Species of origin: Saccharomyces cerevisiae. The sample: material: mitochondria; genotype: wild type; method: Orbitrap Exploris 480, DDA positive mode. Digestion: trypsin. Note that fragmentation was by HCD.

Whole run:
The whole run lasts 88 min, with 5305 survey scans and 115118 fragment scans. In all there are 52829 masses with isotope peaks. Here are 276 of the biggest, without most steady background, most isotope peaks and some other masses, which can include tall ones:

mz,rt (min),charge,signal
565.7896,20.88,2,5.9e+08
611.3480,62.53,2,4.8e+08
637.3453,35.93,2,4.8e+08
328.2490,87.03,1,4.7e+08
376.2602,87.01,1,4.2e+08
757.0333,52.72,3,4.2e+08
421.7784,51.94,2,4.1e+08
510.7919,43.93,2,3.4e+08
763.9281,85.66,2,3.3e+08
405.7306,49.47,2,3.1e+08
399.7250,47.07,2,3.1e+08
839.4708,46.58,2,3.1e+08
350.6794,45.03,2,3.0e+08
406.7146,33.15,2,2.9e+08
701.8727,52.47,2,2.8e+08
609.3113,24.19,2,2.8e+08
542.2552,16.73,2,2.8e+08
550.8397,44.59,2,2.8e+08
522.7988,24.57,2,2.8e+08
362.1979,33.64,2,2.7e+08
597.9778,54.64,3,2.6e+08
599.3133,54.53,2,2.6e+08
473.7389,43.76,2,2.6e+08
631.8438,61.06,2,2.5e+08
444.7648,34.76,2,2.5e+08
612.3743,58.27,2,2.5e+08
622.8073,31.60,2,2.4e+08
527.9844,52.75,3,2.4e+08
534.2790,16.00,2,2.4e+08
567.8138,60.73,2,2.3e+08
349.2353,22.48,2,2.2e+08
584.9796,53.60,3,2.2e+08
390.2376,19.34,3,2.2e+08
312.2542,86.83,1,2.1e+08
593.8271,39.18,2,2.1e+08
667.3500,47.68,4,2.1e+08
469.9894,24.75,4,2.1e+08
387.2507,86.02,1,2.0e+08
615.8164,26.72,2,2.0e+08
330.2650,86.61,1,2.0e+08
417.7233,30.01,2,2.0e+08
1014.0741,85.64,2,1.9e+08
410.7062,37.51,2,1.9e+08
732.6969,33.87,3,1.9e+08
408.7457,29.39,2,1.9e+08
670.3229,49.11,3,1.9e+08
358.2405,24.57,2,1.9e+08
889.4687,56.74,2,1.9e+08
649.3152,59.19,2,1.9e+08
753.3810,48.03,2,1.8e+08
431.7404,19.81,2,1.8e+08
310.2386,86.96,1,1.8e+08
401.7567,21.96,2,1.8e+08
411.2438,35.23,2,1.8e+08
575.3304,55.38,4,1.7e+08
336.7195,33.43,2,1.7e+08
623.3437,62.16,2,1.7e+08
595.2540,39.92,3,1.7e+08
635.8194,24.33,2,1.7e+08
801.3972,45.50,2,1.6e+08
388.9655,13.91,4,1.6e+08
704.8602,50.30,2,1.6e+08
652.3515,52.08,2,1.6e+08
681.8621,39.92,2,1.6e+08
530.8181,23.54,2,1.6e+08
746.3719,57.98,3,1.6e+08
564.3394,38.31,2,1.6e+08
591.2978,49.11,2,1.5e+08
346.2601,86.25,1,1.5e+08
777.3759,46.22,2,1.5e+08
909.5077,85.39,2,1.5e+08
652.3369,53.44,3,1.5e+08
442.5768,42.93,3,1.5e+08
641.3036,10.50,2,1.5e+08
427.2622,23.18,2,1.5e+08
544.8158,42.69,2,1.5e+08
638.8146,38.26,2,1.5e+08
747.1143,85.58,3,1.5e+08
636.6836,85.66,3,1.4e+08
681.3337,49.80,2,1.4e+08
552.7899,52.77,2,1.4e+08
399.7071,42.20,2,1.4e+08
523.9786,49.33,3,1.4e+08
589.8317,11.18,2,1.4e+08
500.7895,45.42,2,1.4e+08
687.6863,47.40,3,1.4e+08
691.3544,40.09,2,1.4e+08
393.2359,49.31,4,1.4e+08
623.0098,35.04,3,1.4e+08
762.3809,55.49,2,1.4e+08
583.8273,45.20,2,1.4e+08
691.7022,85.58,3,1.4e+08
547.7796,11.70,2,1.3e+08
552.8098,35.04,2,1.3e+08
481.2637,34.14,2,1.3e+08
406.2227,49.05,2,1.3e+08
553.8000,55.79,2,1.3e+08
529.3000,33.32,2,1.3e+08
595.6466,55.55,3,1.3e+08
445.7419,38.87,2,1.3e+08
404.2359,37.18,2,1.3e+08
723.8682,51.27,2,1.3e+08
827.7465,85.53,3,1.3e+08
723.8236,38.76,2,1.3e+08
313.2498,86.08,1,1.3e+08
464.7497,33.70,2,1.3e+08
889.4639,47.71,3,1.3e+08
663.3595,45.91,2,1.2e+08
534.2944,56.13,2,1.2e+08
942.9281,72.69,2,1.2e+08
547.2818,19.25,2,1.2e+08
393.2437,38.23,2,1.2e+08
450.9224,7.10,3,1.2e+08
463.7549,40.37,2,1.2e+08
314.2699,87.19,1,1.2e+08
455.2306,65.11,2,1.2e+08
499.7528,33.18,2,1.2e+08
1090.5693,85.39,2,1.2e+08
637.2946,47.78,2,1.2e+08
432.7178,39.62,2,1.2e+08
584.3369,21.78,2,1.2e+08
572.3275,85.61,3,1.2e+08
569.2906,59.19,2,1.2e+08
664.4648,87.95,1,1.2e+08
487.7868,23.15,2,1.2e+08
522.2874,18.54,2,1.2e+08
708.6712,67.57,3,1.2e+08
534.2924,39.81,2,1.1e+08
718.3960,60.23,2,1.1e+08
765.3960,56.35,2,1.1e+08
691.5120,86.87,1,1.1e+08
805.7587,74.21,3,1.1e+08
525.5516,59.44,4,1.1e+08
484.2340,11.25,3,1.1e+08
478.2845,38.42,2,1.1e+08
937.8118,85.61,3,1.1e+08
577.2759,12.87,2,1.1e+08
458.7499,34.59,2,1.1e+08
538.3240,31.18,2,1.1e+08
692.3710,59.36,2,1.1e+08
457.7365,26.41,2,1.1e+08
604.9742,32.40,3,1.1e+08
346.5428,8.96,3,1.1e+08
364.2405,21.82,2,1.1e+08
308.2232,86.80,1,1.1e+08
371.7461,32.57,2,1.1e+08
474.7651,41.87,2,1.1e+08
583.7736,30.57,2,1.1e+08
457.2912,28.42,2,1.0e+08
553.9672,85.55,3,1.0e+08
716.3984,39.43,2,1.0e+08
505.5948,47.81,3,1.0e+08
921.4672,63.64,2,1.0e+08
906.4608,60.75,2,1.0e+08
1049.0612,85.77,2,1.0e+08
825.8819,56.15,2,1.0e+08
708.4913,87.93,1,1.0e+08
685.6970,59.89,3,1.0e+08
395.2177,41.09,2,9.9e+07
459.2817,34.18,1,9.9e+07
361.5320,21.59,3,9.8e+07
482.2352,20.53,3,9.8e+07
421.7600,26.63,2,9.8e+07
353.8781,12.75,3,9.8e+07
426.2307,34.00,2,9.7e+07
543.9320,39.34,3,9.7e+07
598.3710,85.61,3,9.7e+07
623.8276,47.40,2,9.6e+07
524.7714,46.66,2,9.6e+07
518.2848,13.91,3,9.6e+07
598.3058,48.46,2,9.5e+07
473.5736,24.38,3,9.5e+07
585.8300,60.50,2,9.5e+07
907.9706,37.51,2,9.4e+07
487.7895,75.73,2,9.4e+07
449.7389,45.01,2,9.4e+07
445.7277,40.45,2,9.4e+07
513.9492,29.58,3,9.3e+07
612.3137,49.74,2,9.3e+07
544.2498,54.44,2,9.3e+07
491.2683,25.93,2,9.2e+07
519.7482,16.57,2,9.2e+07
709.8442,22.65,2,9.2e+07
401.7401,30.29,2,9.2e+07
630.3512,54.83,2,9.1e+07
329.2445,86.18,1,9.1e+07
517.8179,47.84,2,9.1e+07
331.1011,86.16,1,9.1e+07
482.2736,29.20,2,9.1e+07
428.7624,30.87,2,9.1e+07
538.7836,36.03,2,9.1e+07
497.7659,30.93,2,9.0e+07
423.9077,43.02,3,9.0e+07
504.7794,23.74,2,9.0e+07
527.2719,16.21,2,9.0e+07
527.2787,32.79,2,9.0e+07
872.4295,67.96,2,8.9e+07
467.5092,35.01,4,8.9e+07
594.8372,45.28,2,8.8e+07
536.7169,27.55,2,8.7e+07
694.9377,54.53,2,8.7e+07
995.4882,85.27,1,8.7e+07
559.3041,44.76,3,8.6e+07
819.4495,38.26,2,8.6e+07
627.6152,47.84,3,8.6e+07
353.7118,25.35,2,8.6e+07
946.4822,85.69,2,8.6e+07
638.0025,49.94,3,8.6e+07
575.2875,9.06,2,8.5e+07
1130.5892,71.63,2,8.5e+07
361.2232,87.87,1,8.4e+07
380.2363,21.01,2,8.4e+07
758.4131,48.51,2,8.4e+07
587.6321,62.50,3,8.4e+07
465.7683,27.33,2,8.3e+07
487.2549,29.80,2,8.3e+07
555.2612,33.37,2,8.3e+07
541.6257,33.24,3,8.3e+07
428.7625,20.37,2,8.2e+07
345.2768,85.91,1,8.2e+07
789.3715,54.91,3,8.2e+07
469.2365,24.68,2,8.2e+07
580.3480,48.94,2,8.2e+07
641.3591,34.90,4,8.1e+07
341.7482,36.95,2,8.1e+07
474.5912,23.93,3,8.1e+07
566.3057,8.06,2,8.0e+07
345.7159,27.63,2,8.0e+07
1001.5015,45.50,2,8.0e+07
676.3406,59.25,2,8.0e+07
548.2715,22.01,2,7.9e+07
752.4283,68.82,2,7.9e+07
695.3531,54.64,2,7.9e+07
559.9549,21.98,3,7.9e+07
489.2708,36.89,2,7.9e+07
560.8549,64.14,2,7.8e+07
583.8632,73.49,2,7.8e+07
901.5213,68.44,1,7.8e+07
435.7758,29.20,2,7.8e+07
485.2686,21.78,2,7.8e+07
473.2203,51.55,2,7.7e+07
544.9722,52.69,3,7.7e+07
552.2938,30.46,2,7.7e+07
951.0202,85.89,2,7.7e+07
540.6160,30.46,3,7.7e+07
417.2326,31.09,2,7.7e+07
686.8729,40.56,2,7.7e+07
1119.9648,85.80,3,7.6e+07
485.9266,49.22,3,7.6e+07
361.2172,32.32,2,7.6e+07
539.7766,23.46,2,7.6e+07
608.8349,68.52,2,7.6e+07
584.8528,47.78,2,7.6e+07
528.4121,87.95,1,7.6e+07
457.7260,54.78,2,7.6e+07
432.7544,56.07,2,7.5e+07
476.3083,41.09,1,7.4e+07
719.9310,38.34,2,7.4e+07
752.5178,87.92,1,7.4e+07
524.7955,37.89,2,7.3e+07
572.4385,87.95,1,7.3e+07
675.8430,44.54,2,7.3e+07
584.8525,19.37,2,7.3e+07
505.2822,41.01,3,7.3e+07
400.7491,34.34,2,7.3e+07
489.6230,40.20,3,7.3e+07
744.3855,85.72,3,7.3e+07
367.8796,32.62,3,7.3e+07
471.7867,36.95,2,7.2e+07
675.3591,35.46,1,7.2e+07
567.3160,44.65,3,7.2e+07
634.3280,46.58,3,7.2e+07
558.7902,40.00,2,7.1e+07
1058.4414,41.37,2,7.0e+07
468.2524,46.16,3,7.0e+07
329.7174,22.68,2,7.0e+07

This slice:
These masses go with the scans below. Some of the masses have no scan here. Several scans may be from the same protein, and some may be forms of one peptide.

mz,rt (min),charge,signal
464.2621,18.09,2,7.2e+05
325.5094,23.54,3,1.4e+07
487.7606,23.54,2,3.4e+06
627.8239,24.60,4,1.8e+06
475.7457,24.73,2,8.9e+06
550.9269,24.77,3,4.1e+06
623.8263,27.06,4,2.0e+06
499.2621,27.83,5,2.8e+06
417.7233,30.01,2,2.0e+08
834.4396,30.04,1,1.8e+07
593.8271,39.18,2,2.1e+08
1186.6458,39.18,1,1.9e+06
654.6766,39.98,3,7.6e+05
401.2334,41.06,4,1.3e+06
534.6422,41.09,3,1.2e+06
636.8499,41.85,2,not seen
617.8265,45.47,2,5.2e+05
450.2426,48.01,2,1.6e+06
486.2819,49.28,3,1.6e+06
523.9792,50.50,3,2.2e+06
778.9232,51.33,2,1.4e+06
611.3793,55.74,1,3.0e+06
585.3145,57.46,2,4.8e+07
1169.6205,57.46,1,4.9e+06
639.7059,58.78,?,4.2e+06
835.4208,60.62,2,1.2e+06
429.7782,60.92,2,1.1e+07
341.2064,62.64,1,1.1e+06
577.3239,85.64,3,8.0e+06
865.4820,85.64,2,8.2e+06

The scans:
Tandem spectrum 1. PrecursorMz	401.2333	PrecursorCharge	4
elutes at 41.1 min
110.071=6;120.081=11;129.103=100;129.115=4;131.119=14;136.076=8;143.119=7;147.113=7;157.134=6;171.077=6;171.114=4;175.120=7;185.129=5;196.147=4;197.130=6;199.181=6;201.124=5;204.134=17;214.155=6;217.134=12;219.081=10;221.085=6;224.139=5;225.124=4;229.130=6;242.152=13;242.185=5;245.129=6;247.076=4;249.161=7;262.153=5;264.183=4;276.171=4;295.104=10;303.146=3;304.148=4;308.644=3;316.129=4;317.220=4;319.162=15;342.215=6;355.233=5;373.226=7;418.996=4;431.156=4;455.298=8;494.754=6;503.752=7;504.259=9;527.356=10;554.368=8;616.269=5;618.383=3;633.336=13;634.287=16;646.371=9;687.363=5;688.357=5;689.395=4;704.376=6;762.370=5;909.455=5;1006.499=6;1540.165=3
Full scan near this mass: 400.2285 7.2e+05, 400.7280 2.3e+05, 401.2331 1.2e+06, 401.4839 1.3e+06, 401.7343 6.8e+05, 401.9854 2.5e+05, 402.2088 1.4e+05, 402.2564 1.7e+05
Suggested sequence: LQLLKPFKPW[+31.9898]DGK
Est. probability: 0.90
Not ruled out: none found
Source protein: Aconitate hydratase, mitochondrial (ACO1, P19414)
Identified fragments: 120.08 is immonium F; 129.10 is y1-H2O; 147.11 is y1; 204.13 is y2; 214.16 is a2; 224.14 is b2-H2O; 225.12 is b2-NH3; 242.15 is b2; 308.64 is y5-H2O++; 319.16 is y3; 355.23 is b3; 373.23 is int. KPF; 431.16 is int. PW[+31.9898]D; 494.75 is y8-H2O++; 503.75 is y8++; 504.26 is y8++ 13C; 616.27 is y5-H2O; 634.29 is y5; 762.37 is y6; 909.46 is y7; 1006.50 is y8

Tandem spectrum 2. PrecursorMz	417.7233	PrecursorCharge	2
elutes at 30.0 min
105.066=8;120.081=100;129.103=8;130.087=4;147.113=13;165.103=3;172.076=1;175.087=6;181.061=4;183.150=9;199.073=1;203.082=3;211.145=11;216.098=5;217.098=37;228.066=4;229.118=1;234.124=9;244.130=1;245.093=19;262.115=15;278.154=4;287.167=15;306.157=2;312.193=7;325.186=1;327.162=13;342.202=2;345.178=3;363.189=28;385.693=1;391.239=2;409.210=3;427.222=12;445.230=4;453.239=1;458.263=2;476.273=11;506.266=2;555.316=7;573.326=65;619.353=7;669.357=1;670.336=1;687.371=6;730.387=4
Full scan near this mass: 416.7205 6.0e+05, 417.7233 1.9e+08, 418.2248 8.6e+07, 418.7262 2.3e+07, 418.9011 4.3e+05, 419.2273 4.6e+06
Suggested sequence: FNPLTDK
Est. probability: 0.98
Not ruled out: none found
Source protein: Aconitate hydratase, mitochondrial (ACO1, P19414)
Identified fragments: 120.08 is immonium F; 129.10 is y1-H2O; 130.09 is y1-NH3; 147.11 is y1; 183.15 is int. PL-CO; 211.15 is int. PL; 234.12 is a2; 244.13 is y2-H2O; 245.09 is b2-NH3; 287.17 is y5++; 312.19 is int. PLT; 325.19 is int. NPL; 345.18 is y3-H2O; 363.19 is y3; 409.21 is precursor-NH3++; 427.22 is int. PLTD; 458.26 is y4-H2O; 476.27 is y4; 555.32 is y5-H2O; 573.33 is y5; 669.36 is y6-H2O; 687.37 is y6

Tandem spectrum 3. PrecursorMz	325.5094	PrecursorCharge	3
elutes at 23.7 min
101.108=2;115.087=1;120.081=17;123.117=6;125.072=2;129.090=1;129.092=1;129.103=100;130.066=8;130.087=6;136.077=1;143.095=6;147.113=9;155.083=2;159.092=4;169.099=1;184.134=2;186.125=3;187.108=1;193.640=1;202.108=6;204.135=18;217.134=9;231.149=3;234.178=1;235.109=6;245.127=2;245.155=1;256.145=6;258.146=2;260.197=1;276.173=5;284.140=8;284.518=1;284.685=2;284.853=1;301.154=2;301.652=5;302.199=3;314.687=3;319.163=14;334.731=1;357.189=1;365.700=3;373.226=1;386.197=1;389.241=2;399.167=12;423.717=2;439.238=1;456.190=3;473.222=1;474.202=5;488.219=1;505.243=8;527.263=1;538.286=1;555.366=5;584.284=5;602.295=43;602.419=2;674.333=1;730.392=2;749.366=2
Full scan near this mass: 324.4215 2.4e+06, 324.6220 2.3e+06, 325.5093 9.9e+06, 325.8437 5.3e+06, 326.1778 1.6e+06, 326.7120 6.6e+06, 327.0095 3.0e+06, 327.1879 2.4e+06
Against scan 1, this peptide measures about 627.40 Da lighter. The peaks in common include scan 1's y1, y2 and y3.
Suggested sequence: PFKPWDGK
Est. probability: 0.99
Not ruled out: none found
Source protein: Aconitate hydratase, mitochondrial (ACO1, P19414)
Identified fragments: 101.11 is immonium K; 120.08 is immonium F; 129.10 is y1-H2O; 130.09 is y1-NH3; 147.11 is y1; 159.09 is immonium W; 186.13 is y2-H2O; 187.11 is y2-NH3; 204.14 is y2; 217.13 is a2; 245.13 is b2; 256.15 is int. PW-CO; 276.17 is int. FK; 284.14 is int. PW; 301.15 is y3-H2O; 301.65 is y5++; 319.16 is y3; 357.19 is y6-NH3++; 365.70 is y6++; 373.23 is b3; 386.20 is b6++; 399.17 is int. PWD; 439.24 is y7++; 456.19 is int. PWDG; 488.22 is y4-NH3; 505.24 is y4; 527.26 is int. KPWD; 584.28 is y5-H2O; 602.30 is y5; 730.39 is y6

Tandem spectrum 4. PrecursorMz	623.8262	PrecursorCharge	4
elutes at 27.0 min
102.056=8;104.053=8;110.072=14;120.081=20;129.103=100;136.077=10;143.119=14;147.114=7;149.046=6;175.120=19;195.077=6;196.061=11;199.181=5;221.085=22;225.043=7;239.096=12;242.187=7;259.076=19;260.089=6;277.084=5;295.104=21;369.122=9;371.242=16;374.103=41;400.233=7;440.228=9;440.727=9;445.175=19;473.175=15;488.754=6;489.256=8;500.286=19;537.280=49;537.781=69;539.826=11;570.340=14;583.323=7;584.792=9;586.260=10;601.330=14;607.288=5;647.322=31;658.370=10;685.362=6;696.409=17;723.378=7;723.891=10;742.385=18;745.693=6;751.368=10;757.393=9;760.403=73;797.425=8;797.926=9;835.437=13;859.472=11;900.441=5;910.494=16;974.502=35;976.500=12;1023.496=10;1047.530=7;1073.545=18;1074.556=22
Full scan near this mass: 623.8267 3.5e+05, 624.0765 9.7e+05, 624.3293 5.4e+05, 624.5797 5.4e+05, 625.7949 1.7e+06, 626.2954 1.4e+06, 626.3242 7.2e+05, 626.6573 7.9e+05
Suggested sequence: LKDKDGNEFMLKPPHGDGLPQR
Est. probability: 0.99
Not ruled out: none found
Source protein: Aconitate hydratase, mitochondrial (ACO1, P19414)
Identified fragments: 102.06 is immonium E; 104.05 is immonium M; 110.07 is immonium H; 120.08 is immonium F; 175.12 is y1; 242.19 is b2; 400.23 is y3; 440.23 is y8++; 440.73 is y8++ 13C; 488.75 is y9++; 537.28 is y10++; 570.34 is y5; 601.33 is y11++; 685.36 is y6; 723.38 is y13++; 742.39 is y7; 900.44 is b8; 976.50 is y9; 1047.53 is b9; 1073.55 is y10; 1074.56 is y10 13C

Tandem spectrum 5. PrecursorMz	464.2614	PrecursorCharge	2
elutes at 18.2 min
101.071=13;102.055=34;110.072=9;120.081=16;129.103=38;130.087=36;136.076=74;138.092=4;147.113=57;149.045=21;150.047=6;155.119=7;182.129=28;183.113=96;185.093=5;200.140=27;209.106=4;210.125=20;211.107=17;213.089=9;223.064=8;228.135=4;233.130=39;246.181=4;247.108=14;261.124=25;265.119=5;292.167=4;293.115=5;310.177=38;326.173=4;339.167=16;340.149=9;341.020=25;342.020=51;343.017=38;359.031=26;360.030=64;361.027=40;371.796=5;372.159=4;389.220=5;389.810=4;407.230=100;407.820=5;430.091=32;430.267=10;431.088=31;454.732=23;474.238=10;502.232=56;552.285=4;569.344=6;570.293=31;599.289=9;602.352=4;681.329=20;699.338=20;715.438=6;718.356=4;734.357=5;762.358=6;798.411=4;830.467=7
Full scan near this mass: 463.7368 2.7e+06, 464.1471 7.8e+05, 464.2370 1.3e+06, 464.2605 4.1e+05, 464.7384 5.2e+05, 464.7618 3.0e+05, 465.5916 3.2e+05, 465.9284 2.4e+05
Suggested sequence: PDLATPVSK
Est. probability: 0.65
Not ruled out: another sequence or form 0.35
Source protein: Aconitate hydratase, mitochondrial (ACO1, P19414), if the peptide is right
Identified fragments: 129.10 is y1-H2O; 130.09 is y1-NH3; 147.11 is y1; 185.09 is a2; 213.09 is b2; 326.17 is b3; 430.27 is y4; 602.35 is y6; 715.44 is y7; 830.47 is y8

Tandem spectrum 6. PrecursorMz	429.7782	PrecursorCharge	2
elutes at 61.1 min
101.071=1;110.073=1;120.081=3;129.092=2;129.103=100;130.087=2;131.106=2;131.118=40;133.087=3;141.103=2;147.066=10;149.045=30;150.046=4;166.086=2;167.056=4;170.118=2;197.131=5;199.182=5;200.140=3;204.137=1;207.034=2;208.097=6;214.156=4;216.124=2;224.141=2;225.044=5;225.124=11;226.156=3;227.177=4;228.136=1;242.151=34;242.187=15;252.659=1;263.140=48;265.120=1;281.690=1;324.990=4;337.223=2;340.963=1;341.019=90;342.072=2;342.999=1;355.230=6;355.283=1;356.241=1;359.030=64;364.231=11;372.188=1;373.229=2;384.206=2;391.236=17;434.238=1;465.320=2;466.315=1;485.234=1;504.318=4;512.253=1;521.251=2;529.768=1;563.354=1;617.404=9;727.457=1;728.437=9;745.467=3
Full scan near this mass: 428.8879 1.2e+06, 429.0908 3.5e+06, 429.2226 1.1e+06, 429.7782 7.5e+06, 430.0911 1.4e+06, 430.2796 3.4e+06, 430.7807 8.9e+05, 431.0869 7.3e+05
Relative to scan 1, this peptide measures about 743.36 Da lighter. Shared peaks include scan 1's b2 and b3. Shifted by that mass: that scan's y8 to 263.14 (y2 here).
Suggested sequence: LQLLKPF
Est. probability: 0.99
Not ruled out: none found
Source protein: Aconitate hydratase, mitochondrial (ACO1, P19414)
Identified fragments: 101.07 is immonium Q; 120.08 is immonium F; 166.09 is y1; 214.16 is a2; 224.14 is b2-H2O; 225.12 is b2-NH3; 242.15 is b2; 252.66 is y4++; 263.14 is y2; 337.22 is b3-H2O; 355.23 is b3; 373.23 is y6++; 391.24 is y3; 504.32 is y4; 617.40 is y5; 728.44 is y6-NH3; 745.47 is y6

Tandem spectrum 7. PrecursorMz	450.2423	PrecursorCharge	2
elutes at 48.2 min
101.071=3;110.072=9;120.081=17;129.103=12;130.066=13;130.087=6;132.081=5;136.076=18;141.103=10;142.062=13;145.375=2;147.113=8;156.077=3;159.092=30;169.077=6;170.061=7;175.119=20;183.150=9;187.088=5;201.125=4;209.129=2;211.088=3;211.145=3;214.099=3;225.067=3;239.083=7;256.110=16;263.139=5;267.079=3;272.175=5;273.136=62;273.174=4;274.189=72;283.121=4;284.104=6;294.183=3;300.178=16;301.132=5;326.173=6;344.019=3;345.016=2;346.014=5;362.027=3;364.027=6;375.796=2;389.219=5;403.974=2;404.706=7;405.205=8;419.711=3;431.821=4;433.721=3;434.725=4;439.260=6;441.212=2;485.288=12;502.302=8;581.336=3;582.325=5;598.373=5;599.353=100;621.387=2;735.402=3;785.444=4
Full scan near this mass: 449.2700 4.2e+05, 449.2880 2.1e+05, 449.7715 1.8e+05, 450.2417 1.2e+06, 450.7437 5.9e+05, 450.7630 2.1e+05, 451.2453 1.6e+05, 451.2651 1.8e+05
Suggested sequence: NWPLDVR
Est. probability: 0.99
Not ruled out: none found
Source protein: Aconitate hydratase, mitochondrial (ACO1, P19414)
Identified fragments: 159.09 is immonium W; 175.12 is y1; 183.15 is int. PL-CO; 211.15 is int. PL; 273.14 is a2; 274.19 is y2; 283.12 is b2-H2O; 284.10 is b2-NH3; 300.18 is y5++; 301.13 is b2; 326.17 is int. PLD; 389.22 is y3; 502.30 is y4; 581.34 is y5-H2O; 582.33 is y5-NH3; 599.35 is y5; 785.44 is y6

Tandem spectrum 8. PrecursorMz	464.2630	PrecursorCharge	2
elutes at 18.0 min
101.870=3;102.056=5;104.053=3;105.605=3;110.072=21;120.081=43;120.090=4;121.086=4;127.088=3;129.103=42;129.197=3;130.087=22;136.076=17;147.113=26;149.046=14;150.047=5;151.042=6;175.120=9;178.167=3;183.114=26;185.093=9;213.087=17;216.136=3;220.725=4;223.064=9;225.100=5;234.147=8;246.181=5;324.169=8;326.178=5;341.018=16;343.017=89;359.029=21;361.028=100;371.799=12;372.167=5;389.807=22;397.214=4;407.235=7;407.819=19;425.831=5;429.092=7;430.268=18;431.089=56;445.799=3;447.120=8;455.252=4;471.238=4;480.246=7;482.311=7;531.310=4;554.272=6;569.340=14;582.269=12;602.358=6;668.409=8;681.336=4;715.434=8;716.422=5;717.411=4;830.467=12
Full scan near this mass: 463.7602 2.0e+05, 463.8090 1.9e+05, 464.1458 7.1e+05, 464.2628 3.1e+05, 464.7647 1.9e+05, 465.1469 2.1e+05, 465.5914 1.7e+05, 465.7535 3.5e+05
Suggested sequence: PDLATPVSK
Est. probability: 0.99
Not ruled out: none found
Source protein: Aconitate hydratase, mitochondrial (ACO1, P19414)
Identified fragments: 129.10 is y1-H2O; 130.09 is y1-NH3; 147.11 is y1; 185.09 is a2; 213.09 is b2; 216.14 is y2-H2O; 234.15 is y2; 326.18 is b3; 397.21 is b4; 430.27 is y4; 455.25 is precursor-H2O++; 480.25 is b5-H2O; 531.31 is y5; 602.36 is y6; 715.43 is y7; 830.47 is y8

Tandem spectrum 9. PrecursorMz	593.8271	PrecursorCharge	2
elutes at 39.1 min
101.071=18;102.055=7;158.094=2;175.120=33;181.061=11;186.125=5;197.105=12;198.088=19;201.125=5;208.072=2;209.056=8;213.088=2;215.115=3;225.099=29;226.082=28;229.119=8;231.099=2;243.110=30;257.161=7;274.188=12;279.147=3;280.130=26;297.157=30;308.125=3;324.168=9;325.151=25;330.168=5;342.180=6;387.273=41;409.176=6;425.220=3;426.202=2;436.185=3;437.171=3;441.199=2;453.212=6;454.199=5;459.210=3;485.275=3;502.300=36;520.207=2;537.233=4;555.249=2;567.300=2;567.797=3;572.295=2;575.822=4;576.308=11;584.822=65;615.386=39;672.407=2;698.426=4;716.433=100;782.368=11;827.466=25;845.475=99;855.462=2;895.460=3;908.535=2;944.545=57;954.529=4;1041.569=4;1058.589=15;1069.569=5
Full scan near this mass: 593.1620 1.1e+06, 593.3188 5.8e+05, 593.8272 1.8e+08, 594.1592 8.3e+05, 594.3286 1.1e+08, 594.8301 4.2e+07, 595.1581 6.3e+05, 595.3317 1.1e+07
Suggested sequence: QNVETLDIVR
Est. probability: 0.99
Not ruled out: none found
Source protein: Aconitate hydratase, mitochondrial (ACO1, P19414)
Identified fragments: 101.07 is a1; 102.06 is immonium E; 158.09 is y1-NH3; 175.12 is y1; 201.13 is int. VE-CO; 213.09 is int. ET-H2O; 215.12 is a2; 225.10 is b2-H2O; 226.08 is b2-NH3; 229.12 is int. VE; 231.10 is int. ET; 243.11 is b2; 257.16 is y2-NH3; 274.19 is y2; 324.17 is b3-H2O; 325.15 is b3-NH3; 330.17 is int. VET; 342.18 is b3; 387.27 is y3; 453.21 is b4-H2O; 454.20 is b4-NH3; 459.21 is int. ETLD; 485.28 is y4-NH3; 502.30 is y4; 555.25 is b5-NH3; 584.82 is precursor-H2O++; 615.39 is y5; 698.43 is y6-H2O; 716.43 is y6; 782.37 is b7-H2O; 827.47 is y7-H2O; 845.48 is y7; 895.46 is b8-H2O; 944.55 is y8; 1041.57 is y9-NH3; 1058.59 is y9

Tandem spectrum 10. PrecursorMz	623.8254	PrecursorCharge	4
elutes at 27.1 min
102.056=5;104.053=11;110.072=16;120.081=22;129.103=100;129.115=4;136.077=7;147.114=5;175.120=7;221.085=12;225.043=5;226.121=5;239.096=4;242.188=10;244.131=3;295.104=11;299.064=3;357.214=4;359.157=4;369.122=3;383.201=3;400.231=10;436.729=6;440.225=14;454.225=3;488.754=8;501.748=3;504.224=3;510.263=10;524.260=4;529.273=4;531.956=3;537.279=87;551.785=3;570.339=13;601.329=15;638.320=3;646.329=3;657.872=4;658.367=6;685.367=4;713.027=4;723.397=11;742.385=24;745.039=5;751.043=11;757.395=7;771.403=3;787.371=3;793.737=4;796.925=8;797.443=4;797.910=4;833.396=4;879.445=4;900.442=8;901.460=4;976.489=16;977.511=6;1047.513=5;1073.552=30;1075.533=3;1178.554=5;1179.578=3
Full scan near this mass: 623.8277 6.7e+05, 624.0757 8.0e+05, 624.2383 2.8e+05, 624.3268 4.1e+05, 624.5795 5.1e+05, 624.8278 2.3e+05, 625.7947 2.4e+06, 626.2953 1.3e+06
The same precursor as scan 4 and at about the same time. Shared peaks include scan 4's y6, y7, y8++, y9, y9++, y10, y10++ and y11++.
Suggested sequence: LKDKDGNEFMLKPPHGDGLPQR
Est. probability: 0.99
Not ruled out: none found
Source protein: Aconitate hydratase, mitochondrial (ACO1, P19414)
Identified fragments: 102.06 is immonium E; 104.05 is immonium M; 110.07 is immonium H; 120.08 is immonium F; 129.12 is immonium R; 175.12 is y1; 226.12 is int. PQ; 242.19 is b2; 244.13 is int. KD; 357.21 is b3; 359.16 is int. DKD; 383.20 is y3-NH3; 400.23 is y3; 440.23 is y8++; 488.75 is y9++; 504.22 is int. PPHGD; 524.26 is b9++; 537.28 is y10++; 570.34 is y5; 601.33 is y11++; 646.33 is b11++; 657.87 is y12++; 685.37 is y6; 723.40 is y13++; 742.39 is y7; 751.04 is y20+++; 771.40 is b7; 793.74 is y21+++; 796.93 is y14++; 879.45 is y8; 900.44 is b8; 976.49 is y9; 1047.51 is b9; 1073.55 is y10; 1178.55 is b10

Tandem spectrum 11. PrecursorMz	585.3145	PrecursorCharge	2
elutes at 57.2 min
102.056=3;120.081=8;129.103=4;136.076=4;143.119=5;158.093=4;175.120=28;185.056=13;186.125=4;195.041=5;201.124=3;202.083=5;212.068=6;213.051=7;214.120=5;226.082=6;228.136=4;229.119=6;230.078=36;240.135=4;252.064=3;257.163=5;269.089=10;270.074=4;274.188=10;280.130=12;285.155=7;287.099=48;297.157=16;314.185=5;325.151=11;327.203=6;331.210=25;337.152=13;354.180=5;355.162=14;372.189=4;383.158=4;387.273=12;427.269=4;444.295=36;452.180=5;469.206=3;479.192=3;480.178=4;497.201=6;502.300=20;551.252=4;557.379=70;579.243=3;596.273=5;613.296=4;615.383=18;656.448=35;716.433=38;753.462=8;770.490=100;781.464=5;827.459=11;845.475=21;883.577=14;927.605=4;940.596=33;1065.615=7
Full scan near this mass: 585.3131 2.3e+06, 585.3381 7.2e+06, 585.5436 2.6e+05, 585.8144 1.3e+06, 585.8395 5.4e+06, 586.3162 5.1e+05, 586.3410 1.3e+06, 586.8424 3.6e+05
Relative to scan 9, this peptide measures about 17.03 Da lighter. Recurring here: scan 9's y1, y2, y3, y4, y5, y6 and y7. Shifted by that mass: scan 9's b2 to 226.08, b3 to 325.15.
Suggested sequence: [-17.0265]-QNVETLDIVR
Est. probability: 0.99
Not ruled out: none found
Source protein: Aconitate hydratase, mitochondrial (ACO1, P19414)
Identified fragments: 102.06 is immonium E; 158.09 is y1-NH3; 175.12 is y1; 226.08 is b2; 257.16 is y2-NH3; 274.19 is y2; 297.16 is a3; 325.15 is b3; 387.27 is y3; 502.30 is y4; 615.38 is y5; 716.43 is y6; 827.46 is y7-H2O; 845.48 is y7

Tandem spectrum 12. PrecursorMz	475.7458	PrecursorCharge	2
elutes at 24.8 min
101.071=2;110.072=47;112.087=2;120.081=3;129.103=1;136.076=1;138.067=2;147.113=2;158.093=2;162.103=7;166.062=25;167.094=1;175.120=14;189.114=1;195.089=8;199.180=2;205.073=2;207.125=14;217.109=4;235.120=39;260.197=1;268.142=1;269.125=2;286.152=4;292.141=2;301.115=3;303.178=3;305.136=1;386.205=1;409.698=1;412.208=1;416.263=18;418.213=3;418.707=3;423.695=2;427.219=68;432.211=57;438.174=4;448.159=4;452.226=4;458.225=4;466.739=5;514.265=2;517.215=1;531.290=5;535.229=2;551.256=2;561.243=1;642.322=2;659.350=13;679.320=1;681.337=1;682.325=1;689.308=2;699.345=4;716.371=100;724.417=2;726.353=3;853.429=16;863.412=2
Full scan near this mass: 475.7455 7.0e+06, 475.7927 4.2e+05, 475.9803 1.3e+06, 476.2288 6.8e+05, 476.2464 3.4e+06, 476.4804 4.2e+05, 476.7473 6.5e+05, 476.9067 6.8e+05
Suggested sequence: PHGQDIQR
Est. probability: 0.99
Not ruled out: none found
Source protein: Aconitate hydratase, mitochondrial (ACO1, P19414)
Identified fragments: 101.07 is immonium Q; 110.07 is immonium H; 112.09 is immonium R-NH3; 158.09 is y1-NH3; 167.09 is int. HG-CO; 175.12 is y1; 195.09 is int. HG; 207.13 is a2; 217.11 is b2-H2O; 235.12 is b2; 286.15 is y2-NH3; 292.14 is b3; 301.12 is int. GQD; 303.18 is y2; 416.26 is y3; 418.21 is y7-H2O++; 418.71 is y7-NH3++; 427.22 is y7++; 438.17 is int. HGQD; 466.74 is precursor-H2O++; 514.27 is y4-NH3; 517.22 is b5-H2O; 531.29 is y4; 535.23 is b5; 642.32 is y5-NH3; 659.35 is y5; 699.35 is y6-NH3; 716.37 is y6; 853.43 is y7

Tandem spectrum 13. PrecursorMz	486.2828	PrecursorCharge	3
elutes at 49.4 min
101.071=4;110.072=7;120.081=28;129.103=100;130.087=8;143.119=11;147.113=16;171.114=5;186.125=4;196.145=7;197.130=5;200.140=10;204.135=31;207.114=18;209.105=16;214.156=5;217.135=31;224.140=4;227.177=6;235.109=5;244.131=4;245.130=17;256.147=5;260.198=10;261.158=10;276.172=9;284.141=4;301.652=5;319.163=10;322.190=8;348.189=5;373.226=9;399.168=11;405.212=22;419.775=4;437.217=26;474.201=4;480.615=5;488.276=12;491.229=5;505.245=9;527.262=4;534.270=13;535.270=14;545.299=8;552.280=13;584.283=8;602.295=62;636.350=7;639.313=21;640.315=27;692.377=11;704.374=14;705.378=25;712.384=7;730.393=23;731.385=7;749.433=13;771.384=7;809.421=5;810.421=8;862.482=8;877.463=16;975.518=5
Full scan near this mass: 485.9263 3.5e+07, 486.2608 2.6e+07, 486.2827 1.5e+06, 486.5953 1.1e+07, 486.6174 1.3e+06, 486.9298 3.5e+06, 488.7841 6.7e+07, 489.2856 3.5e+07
Compared with scan 3, the neutral mass is about 482.32 Da heavier. The peaks in common include that scan's y1, y2, y3, y4, y5, y5++ and y6.
Suggested sequence: QLLKPFKPWDGK
Est. probability: 0.99
Not ruled out: none found
Source protein: Aconitate hydratase, mitochondrial (ACO1, P19414)
Identified fragments: 101.07 is a1; 120.08 is immonium F; 129.10 is y1-H2O; 130.09 is y1-NH3; 147.11 is y1; 186.13 is y2-H2O; 204.14 is y2; 214.16 is a2; 224.14 is b2-H2O; 301.65 is y5++; 319.16 is y3; 373.23 is int. KPF; 399.17 is int. PWD; 505.25 is y4; 527.26 is int. KPWD; 584.28 is y5-H2O; 602.30 is y5; 712.38 is y6-H2O; 730.39 is y6; 771.38 is int. PFKPWD; 877.46 is y7

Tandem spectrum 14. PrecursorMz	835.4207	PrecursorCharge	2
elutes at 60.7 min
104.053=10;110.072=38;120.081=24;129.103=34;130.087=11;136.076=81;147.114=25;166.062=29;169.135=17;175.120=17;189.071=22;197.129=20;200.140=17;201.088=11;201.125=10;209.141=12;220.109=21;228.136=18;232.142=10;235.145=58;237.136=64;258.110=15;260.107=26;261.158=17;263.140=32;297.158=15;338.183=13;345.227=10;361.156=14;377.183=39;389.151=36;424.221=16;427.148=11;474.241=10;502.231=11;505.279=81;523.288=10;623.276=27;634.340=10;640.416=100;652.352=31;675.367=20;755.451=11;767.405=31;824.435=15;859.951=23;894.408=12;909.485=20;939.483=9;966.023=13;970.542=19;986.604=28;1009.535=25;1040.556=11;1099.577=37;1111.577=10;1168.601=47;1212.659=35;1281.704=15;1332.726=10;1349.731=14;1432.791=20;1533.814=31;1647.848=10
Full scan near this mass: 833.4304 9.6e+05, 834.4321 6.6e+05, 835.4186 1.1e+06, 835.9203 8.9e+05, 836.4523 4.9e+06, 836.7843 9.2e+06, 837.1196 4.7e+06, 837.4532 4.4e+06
Suggested sequence: MGAEIGATTSVFPFNK
Est. probability: 0.99
Not ruled out: none found
Source protein: Aconitate hydratase, mitochondrial (ACO1, P19414)
Identified fragments: 104.05 is immonium M; 120.08 is immonium F; 129.10 is y1-H2O; 130.09 is y1-NH3; 147.11 is y1; 189.07 is b2; 258.11 is int. GAE; 260.11 is b3; 261.16 is y2; 361.16 is a4; 389.15 is b4; 474.24 is a5; 502.23 is b5; 505.28 is y4; 652.35 is y5; 939.48 is y8; 1040.56 is y9; 1111.58 is y10; 1168.60 is y11; 1281.70 is y12

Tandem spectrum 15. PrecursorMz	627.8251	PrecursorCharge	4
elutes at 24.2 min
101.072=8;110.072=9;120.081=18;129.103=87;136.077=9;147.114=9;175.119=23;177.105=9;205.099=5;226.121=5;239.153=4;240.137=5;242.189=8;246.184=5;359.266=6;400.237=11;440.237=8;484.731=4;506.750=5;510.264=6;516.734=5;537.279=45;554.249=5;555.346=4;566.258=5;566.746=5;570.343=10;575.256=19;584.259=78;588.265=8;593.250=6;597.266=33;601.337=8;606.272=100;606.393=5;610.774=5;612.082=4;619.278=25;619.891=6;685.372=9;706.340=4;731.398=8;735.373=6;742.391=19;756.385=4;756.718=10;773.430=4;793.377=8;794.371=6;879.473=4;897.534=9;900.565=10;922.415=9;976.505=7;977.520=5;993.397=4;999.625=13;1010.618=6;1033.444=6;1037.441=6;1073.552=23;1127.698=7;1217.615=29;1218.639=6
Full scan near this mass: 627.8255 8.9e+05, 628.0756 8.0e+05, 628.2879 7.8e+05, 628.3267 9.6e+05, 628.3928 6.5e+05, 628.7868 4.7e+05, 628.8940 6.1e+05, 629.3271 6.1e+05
Compared with scan 4, this peptide measures about 16.00 Da heavier. Shared peaks include that scan's y5, y6, y7, y8++, y9, y10, y10++ and y11++.
Suggested sequence: LKDKDGNEFM[+15.9949]LKPPHGDGLPQR
Est. probability: 0.90
Not ruled out: none found
Source protein: Aconitate hydratase, mitochondrial (ACO1, P19414)
Identified fragments: 101.07 is immonium Q; 110.07 is immonium H; 120.08 is immonium F; 175.12 is y1; 242.19 is b2; 400.24 is y3; 440.24 is y8++; 537.28 is y10++; 570.34 is y5; 601.34 is y11++; 685.37 is y6; 731.40 is y13++; 742.39 is y7; 756.39 is y20+++; 756.72 is y20+++ 13C; 976.51 is y9; 1073.55 is y10
Probably co-isolated: KQVGNVATVLVK, charge 2, m/z 628.39; its peaks: 147.11 is y1; 246.18 is y2; 359.27 is y3; 900.57 is y9; 999.63 is y10; 1127.70 is y11

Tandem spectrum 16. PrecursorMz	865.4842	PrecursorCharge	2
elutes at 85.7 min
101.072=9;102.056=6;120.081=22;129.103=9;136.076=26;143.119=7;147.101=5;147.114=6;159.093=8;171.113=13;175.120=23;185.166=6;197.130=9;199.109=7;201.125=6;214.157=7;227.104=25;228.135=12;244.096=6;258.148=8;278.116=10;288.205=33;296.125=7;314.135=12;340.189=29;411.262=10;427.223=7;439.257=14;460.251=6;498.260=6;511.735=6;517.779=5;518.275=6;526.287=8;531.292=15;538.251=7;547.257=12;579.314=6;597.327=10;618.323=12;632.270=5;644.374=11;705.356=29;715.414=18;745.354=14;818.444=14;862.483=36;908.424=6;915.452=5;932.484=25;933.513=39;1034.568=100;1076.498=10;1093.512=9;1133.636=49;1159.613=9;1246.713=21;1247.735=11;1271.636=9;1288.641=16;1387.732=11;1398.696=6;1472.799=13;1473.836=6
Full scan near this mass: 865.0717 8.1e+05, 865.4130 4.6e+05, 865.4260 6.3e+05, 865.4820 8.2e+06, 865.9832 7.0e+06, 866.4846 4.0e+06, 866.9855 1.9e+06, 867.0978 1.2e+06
Suggested sequence: VASPELVTAFAIAGDLR
Est. probability: 0.99
Not ruled out: none found
Source protein: Aconitate hydratase, mitochondrial (ACO1, P19414)
Identified fragments: 102.06 is immonium E; 120.08 is immonium F; 143.12 is a2; 171.11 is b2; 175.12 is y1; 199.11 is int. PE-CO; 201.13 is int. VT; 227.10 is int. PE; 244.10 is int. AGD; 258.15 is b3; 288.21 is y2; 296.13 is int. SPE-H2O; 314.14 is int. SPE; 340.19 is int. PEL; 427.22 is int. SPEL; 439.26 is int. PELV; 460.25 is y4; 531.29 is y5; 579.31 is b6-H2O; 597.33 is b6; 644.37 is y6; 715.41 is y7; 862.48 is y8; 933.51 is y9; 1034.57 is y10; 1133.64 is y11; 1246.71 is y12

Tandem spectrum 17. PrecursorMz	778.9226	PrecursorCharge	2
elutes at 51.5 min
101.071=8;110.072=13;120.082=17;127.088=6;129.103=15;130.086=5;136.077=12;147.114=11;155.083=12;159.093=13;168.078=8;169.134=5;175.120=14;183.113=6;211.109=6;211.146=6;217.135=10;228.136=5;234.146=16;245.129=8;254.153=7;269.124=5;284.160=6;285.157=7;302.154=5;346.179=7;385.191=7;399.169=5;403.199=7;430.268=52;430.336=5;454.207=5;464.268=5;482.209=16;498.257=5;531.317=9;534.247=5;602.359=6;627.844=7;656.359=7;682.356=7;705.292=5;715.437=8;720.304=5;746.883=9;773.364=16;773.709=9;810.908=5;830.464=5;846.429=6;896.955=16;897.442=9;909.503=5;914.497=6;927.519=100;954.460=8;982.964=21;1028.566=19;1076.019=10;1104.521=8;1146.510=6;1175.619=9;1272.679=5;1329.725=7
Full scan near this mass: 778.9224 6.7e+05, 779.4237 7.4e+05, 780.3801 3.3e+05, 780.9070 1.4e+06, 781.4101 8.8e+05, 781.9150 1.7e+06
Against scan 8, the neutral mass is about 629.32 Da heavier. The peaks in common include scan 8's y1, y2, y4, y5, y6, y7 and y8.
Suggested sequence: INGPFTPDLATPVSK
Est. probability: 0.99
Not ruled out: none found
Source protein: Aconitate hydratase, mitochondrial (ACO1, P19414)
Identified fragments: 120.08 is immonium F; 127.09 is int. GP-CO; 129.10 is y1-H2O; 130.09 is y1-NH3; 147.11 is y1; 155.08 is int. GP; 211.11 is b2-NH3; 217.14 is int. PF-CO; 228.14 is b2; 234.15 is y2; 245.13 is int. PF; 269.12 is int. NGP; 284.16 is int. PVS; 285.16 is b3; 302.15 is int. GPF; 346.18 is int. PFT; 403.20 is int. GPFT; 430.27 is y4; 464.27 is y9++; 498.26 is int. PDLAT; 531.32 is y5; 602.36 is y6; 627.84 is y12-H2O++; 656.36 is y13-H2O++; 715.44 is y7; 830.46 is y8; 909.50 is y9-H2O; 927.52 is y9; 1028.57 is y10; 1272.68 is y12; 1329.73 is y13

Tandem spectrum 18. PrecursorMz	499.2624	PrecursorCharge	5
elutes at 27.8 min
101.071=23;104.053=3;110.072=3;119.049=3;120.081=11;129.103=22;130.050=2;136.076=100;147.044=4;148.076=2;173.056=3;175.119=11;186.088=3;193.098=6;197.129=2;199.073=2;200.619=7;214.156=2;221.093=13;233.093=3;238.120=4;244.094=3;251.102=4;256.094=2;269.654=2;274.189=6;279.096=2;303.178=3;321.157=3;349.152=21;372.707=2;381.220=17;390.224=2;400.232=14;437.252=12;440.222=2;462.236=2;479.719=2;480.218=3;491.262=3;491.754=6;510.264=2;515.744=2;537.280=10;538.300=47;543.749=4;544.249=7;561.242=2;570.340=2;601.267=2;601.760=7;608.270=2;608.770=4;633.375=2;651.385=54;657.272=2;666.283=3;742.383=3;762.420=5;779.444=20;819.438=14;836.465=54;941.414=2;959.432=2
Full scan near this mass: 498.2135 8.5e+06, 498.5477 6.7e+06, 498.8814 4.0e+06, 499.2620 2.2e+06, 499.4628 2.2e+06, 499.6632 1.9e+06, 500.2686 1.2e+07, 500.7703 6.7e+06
Same neutral mass as scan 4, in a different charge state. Recurring here: scan 4's y1, y3, y5, y7, y8++ and y10++.
Suggested sequence: LKDKDGNEFMLKPPHGDGLPQR
Est. probability: 0.90
Not ruled out: none found
Source protein: Aconitate hydratase, mitochondrial (ACO1, P19414)
Identified fragments: 101.07 is immonium Q; 104.05 is immonium M; 110.07 is immonium H; 120.08 is immonium F; 175.12 is y1; 200.62 is y3++; 303.18 is y2; 400.23 is y3; 440.22 is y8++; 515.74 is b9-NH3++; 537.28 is y10++; 570.34 is y5; 742.38 is y7

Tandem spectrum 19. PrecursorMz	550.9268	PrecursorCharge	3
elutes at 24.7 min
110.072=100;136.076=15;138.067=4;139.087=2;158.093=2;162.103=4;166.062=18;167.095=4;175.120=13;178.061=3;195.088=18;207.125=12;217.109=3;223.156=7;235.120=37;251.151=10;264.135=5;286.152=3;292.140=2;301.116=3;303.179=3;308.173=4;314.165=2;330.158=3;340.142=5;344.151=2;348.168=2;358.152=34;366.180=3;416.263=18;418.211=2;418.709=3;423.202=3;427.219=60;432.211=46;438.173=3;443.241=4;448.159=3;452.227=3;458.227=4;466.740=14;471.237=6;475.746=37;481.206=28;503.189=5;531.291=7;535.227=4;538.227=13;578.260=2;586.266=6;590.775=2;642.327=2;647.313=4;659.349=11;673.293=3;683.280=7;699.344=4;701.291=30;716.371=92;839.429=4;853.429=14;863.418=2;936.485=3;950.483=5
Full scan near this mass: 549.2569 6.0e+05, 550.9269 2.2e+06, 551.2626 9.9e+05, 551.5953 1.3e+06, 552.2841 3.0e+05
Relative to scan 12, the neutral mass is about 700.28 Da heavier. Recurring here: that scan's y1, y2, y3, y4, y5, y6, y7 and y7++.
Suggested sequence: YGHLDDPHGQDIQR
Est. probability: 0.99
Not ruled out: none found
Source protein: Aconitate hydratase, mitochondrial (ACO1, P19414)
Identified fragments: 110.07 is immonium H; 136.08 is immonium Y; 158.09 is y1-NH3; 167.10 is int. GH-CO; 175.12 is y1; 195.09 is int. GH; 207.13 is int. PH-CO; 223.16 is int. HL-CO; 235.12 is int. PH; 251.15 is int. HL; 286.15 is y2-NH3; 292.14 is int. PHG; 301.12 is int. GQD; 303.18 is y2; 308.17 is int. GHL; 330.16 is a3; 340.14 is b3-H2O; 358.15 is b3; 366.18 is int. HLD; 416.26 is y3; 418.21 is y7-H2O++; 418.71 is y7-NH3++; 423.20 is int. GHLD; 427.22 is y7++; 438.17 is int. HGQD; 443.24 is a4; 466.74 is y8-H2O++; 471.24 is b4; 475.75 is y8++; 481.21 is int. HLDD; 531.29 is y4; 535.23 is int. PHGQD; 586.27 is b5; 590.78 is y10++; 642.33 is y5-NH3; 647.31 is y11++; 659.35 is y5; 673.29 is a6; 683.28 is b6-H2O; 699.34 is y6-NH3; 701.29 is b6; 716.37 is y6; 853.43 is y7; 950.48 is y8

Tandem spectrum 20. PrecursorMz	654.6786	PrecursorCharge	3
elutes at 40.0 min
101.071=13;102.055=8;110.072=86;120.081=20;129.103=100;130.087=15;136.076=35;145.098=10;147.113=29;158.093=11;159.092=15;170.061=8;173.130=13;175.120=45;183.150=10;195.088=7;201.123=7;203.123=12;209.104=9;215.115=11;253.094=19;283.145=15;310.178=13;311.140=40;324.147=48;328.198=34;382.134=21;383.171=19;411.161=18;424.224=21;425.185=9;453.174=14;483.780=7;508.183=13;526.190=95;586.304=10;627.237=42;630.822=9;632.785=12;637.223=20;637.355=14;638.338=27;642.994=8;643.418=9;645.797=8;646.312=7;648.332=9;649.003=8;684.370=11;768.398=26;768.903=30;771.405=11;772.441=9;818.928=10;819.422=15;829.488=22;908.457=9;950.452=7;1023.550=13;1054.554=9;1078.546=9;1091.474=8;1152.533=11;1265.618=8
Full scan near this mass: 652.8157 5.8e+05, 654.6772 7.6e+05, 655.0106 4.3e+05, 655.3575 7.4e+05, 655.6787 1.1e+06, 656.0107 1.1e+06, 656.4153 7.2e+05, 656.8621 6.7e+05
Suggested sequence: KVNQNLLEDHSFINYK
Est. probability: 0.95
Not ruled out: none found
Source protein: Aconitate hydratase, mitochondrial (ACO1, P19414)
Identified fragments: 101.07 is immonium Q; 102.06 is immonium E; 110.07 is immonium H; 120.08 is immonium F; 129.10 is y1-H2O; 130.09 is y1-NH3; 136.08 is immonium Y; 147.11 is y1; 310.18 is y2; 382.13 is int. EDH; 424.22 is y3; 630.82 is b11-H2O++; 649.00 is precursor-NH3+++; 684.37 is y5; 771.41 is y6; 908.46 is y7; 1054.55 is b9; 1152.53 is y9; 1265.62 is y10

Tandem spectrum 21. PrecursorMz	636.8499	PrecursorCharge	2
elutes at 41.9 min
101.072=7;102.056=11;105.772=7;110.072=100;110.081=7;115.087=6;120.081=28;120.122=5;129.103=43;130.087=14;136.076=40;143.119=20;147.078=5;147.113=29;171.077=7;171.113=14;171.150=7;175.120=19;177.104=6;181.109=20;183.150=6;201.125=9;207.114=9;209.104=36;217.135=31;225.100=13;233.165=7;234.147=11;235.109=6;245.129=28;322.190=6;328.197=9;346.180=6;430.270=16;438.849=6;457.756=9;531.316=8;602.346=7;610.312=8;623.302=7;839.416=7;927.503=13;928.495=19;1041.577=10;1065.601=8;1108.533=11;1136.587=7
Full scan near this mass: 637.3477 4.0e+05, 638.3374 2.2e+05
Compared with scan 17, the neutral mass is about 284.15 Da lighter. The peaks in common include scan 17's y1, y2, y4, y5, y6 and y9.
Suggested sequence: PFTPDLATPVSK
Est. probability: 0.99
Not ruled out: none found
Source protein: Aconitate hydratase, mitochondrial (ACO1, P19414)
Identified fragments: 120.08 is immonium F; 129.10 is y1-H2O; 130.09 is y1-NH3; 147.11 is y1; 217.14 is a2; 234.15 is y2; 245.13 is b2; 346.18 is b3; 430.27 is y4; 531.32 is y5; 602.35 is y6; 927.50 is y9

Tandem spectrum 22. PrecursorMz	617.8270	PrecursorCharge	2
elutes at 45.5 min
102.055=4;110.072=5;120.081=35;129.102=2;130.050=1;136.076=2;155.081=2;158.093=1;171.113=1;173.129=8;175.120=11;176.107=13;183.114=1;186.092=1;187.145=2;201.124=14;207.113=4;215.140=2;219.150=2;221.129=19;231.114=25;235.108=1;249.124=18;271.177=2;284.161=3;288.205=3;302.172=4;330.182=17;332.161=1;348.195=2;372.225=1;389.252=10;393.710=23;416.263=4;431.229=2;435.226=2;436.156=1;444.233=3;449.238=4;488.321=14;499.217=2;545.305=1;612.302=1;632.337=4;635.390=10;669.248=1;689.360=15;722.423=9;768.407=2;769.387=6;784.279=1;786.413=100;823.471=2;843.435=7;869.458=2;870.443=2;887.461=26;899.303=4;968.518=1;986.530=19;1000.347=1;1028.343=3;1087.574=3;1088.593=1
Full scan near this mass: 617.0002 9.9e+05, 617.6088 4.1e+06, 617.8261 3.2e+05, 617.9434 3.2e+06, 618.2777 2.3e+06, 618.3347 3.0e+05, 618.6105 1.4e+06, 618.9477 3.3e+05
Suggested sequence: FTVTPGSEQIR
Est. probability: 0.99
Not ruled out: none found
Source protein: Aconitate hydratase, mitochondrial (ACO1, P19414)
Identified fragments: 102.06 is immonium E; 120.08 is immonium F; 155.08 is int. PG; 158.09 is y1-NH3; 173.13 is int. TV-CO; 175.12 is y1; 183.11 is int. TV-H2O; 201.12 is int. TV; 221.13 is a2; 231.11 is b2-H2O; 249.12 is b2; 271.18 is y2-NH3; 284.16 is int. TVT-H2O; 288.21 is y2; 302.17 is int. TVT; 330.18 is b3-H2O; 348.20 is b3; 393.71 is y7++; 416.26 is y3; 431.23 is b4-H2O; 435.23 is y8-H2O++; 444.23 is y8++; 449.24 is b4; 499.22 is int. PGSEQ; 545.31 is y4; 612.30 is int. PGSEQI; 632.34 is y5; 689.36 is y6; 768.41 is y7-H2O; 769.39 is y7-NH3; 786.41 is y7; 869.46 is y8-H2O; 870.44 is y8-NH3; 887.46 is y8; 968.52 is y9-H2O; 986.53 is y9; 1087.57 is y10

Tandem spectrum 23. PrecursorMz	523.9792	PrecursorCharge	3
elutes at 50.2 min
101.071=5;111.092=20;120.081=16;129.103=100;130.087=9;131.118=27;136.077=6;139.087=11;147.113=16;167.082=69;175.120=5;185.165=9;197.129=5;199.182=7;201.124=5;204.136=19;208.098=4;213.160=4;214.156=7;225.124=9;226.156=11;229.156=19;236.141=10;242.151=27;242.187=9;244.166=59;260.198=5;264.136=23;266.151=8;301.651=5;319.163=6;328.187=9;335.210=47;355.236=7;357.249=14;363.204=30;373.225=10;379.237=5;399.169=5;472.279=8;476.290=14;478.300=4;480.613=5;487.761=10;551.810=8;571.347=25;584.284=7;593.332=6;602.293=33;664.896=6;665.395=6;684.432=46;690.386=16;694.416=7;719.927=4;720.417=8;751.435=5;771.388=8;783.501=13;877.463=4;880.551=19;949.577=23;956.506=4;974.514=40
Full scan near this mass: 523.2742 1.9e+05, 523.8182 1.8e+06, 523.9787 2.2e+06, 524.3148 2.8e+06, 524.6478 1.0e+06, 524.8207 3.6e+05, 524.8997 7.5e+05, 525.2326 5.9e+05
Compared with scan 1, this peptide measures about 31.99 Da lighter. Shared peaks include scan 1's b2, b3, y1, y2 and y3. Moved by the same mass, divided by the ion's charge: scan 1's y5 to 602.29, y7 to 877.46, y8 to 974.51, y8++ to 487.76.
Suggested sequence: LQLLKPFKPWDGK
Est. probability: 0.99
Not ruled out: none found
Source protein: Aconitate hydratase, mitochondrial (ACO1, P19414)
Identified fragments: 101.07 is immonium Q; 120.08 is immonium F; 129.10 is y1-H2O; 130.09 is y1-NH3; 147.11 is y1; 204.14 is y2; 214.16 is a2; 225.12 is b2-NH3; 242.15 is b2; 301.65 is y5++; 319.16 is y3; 355.24 is b3; 373.23 is int. KPF; 399.17 is int. PWD; 487.76 is y8++; 551.81 is y9++; 584.28 is y5-H2O; 602.29 is y5; 664.90 is y11++; 665.40 is y11++ 13C; 720.42 is y12-NH3++; 771.39 is int. PFKPWD; 877.46 is y7; 956.51 is y8-H2O; 974.51 is y8

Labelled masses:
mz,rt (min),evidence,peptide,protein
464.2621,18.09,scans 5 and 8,PDLATPVSK,ACO1
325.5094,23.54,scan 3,PFKPWDGK,ACO1
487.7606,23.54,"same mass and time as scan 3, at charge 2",PFKPWDGK,ACO1
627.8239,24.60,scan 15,LKDKDGNEFM[+15.9949]LKPPHGDGLPQR,ACO1
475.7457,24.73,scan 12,PHGQDIQR,ACO1
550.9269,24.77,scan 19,YGHLDDPHGQDIQR,ACO1
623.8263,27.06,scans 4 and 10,LKDKDGNEFMLKPPHGDGLPQR,ACO1
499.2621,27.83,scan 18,LKDKDGNEFMLKPPHGDGLPQR,ACO1
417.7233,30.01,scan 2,FNPLTDK,ACO1
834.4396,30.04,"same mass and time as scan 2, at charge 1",FNPLTDK,ACO1
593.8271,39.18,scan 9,QNVETLDIVR,ACO1
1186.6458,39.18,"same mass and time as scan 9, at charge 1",QNVETLDIVR,ACO1
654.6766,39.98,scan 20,KVNQNLLEDHSFINYK,ACO1
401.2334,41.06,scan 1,LQLLKPFKPW[+31.9898]DGK,ACO1
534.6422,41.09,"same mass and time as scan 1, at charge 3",LQLLKPFKPW[+31.9898]DGK,ACO1
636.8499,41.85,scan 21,PFTPDLATPVSK,ACO1
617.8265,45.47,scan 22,FTVTPGSEQIR,ACO1
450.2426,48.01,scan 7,NWPLDVR,ACO1
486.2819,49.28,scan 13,QLLKPFKPWDGK,ACO1
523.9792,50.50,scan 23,LQLLKPFKPWDGK,ACO1
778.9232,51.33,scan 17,INGPFTPDLATPVSK,ACO1
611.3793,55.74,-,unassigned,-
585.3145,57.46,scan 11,[-17.0265]-QNVETLDIVR,ACO1
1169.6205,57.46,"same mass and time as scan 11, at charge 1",[-17.0265]-QNVETLDIVR,ACO1
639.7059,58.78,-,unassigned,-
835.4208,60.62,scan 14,MGAEIGATTSVFPFNK,ACO1
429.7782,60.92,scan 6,LQLLKPF,ACO1
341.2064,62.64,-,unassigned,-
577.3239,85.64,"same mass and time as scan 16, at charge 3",VASPELVTAFAIAGDLR,ACO1
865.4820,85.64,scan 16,VASPELVTAFAIAGDLR,ACO1

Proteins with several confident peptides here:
- Scans 1, 2, 3, 4, 6, 7, 8, 9, 10, 11, 12, 13, 14, 15, 16, 17, 18, 19, 20, 21, 22 and 23: 17 peptides of Aconitate hydratase, mitochondrial (ACO1, P19414). These scans cover residues 27-52, 67-80, 282-297, 346-360, 369-375, 411-421, 487-532 and 562-574 of its 778 residues. Scan 5 may belong here too.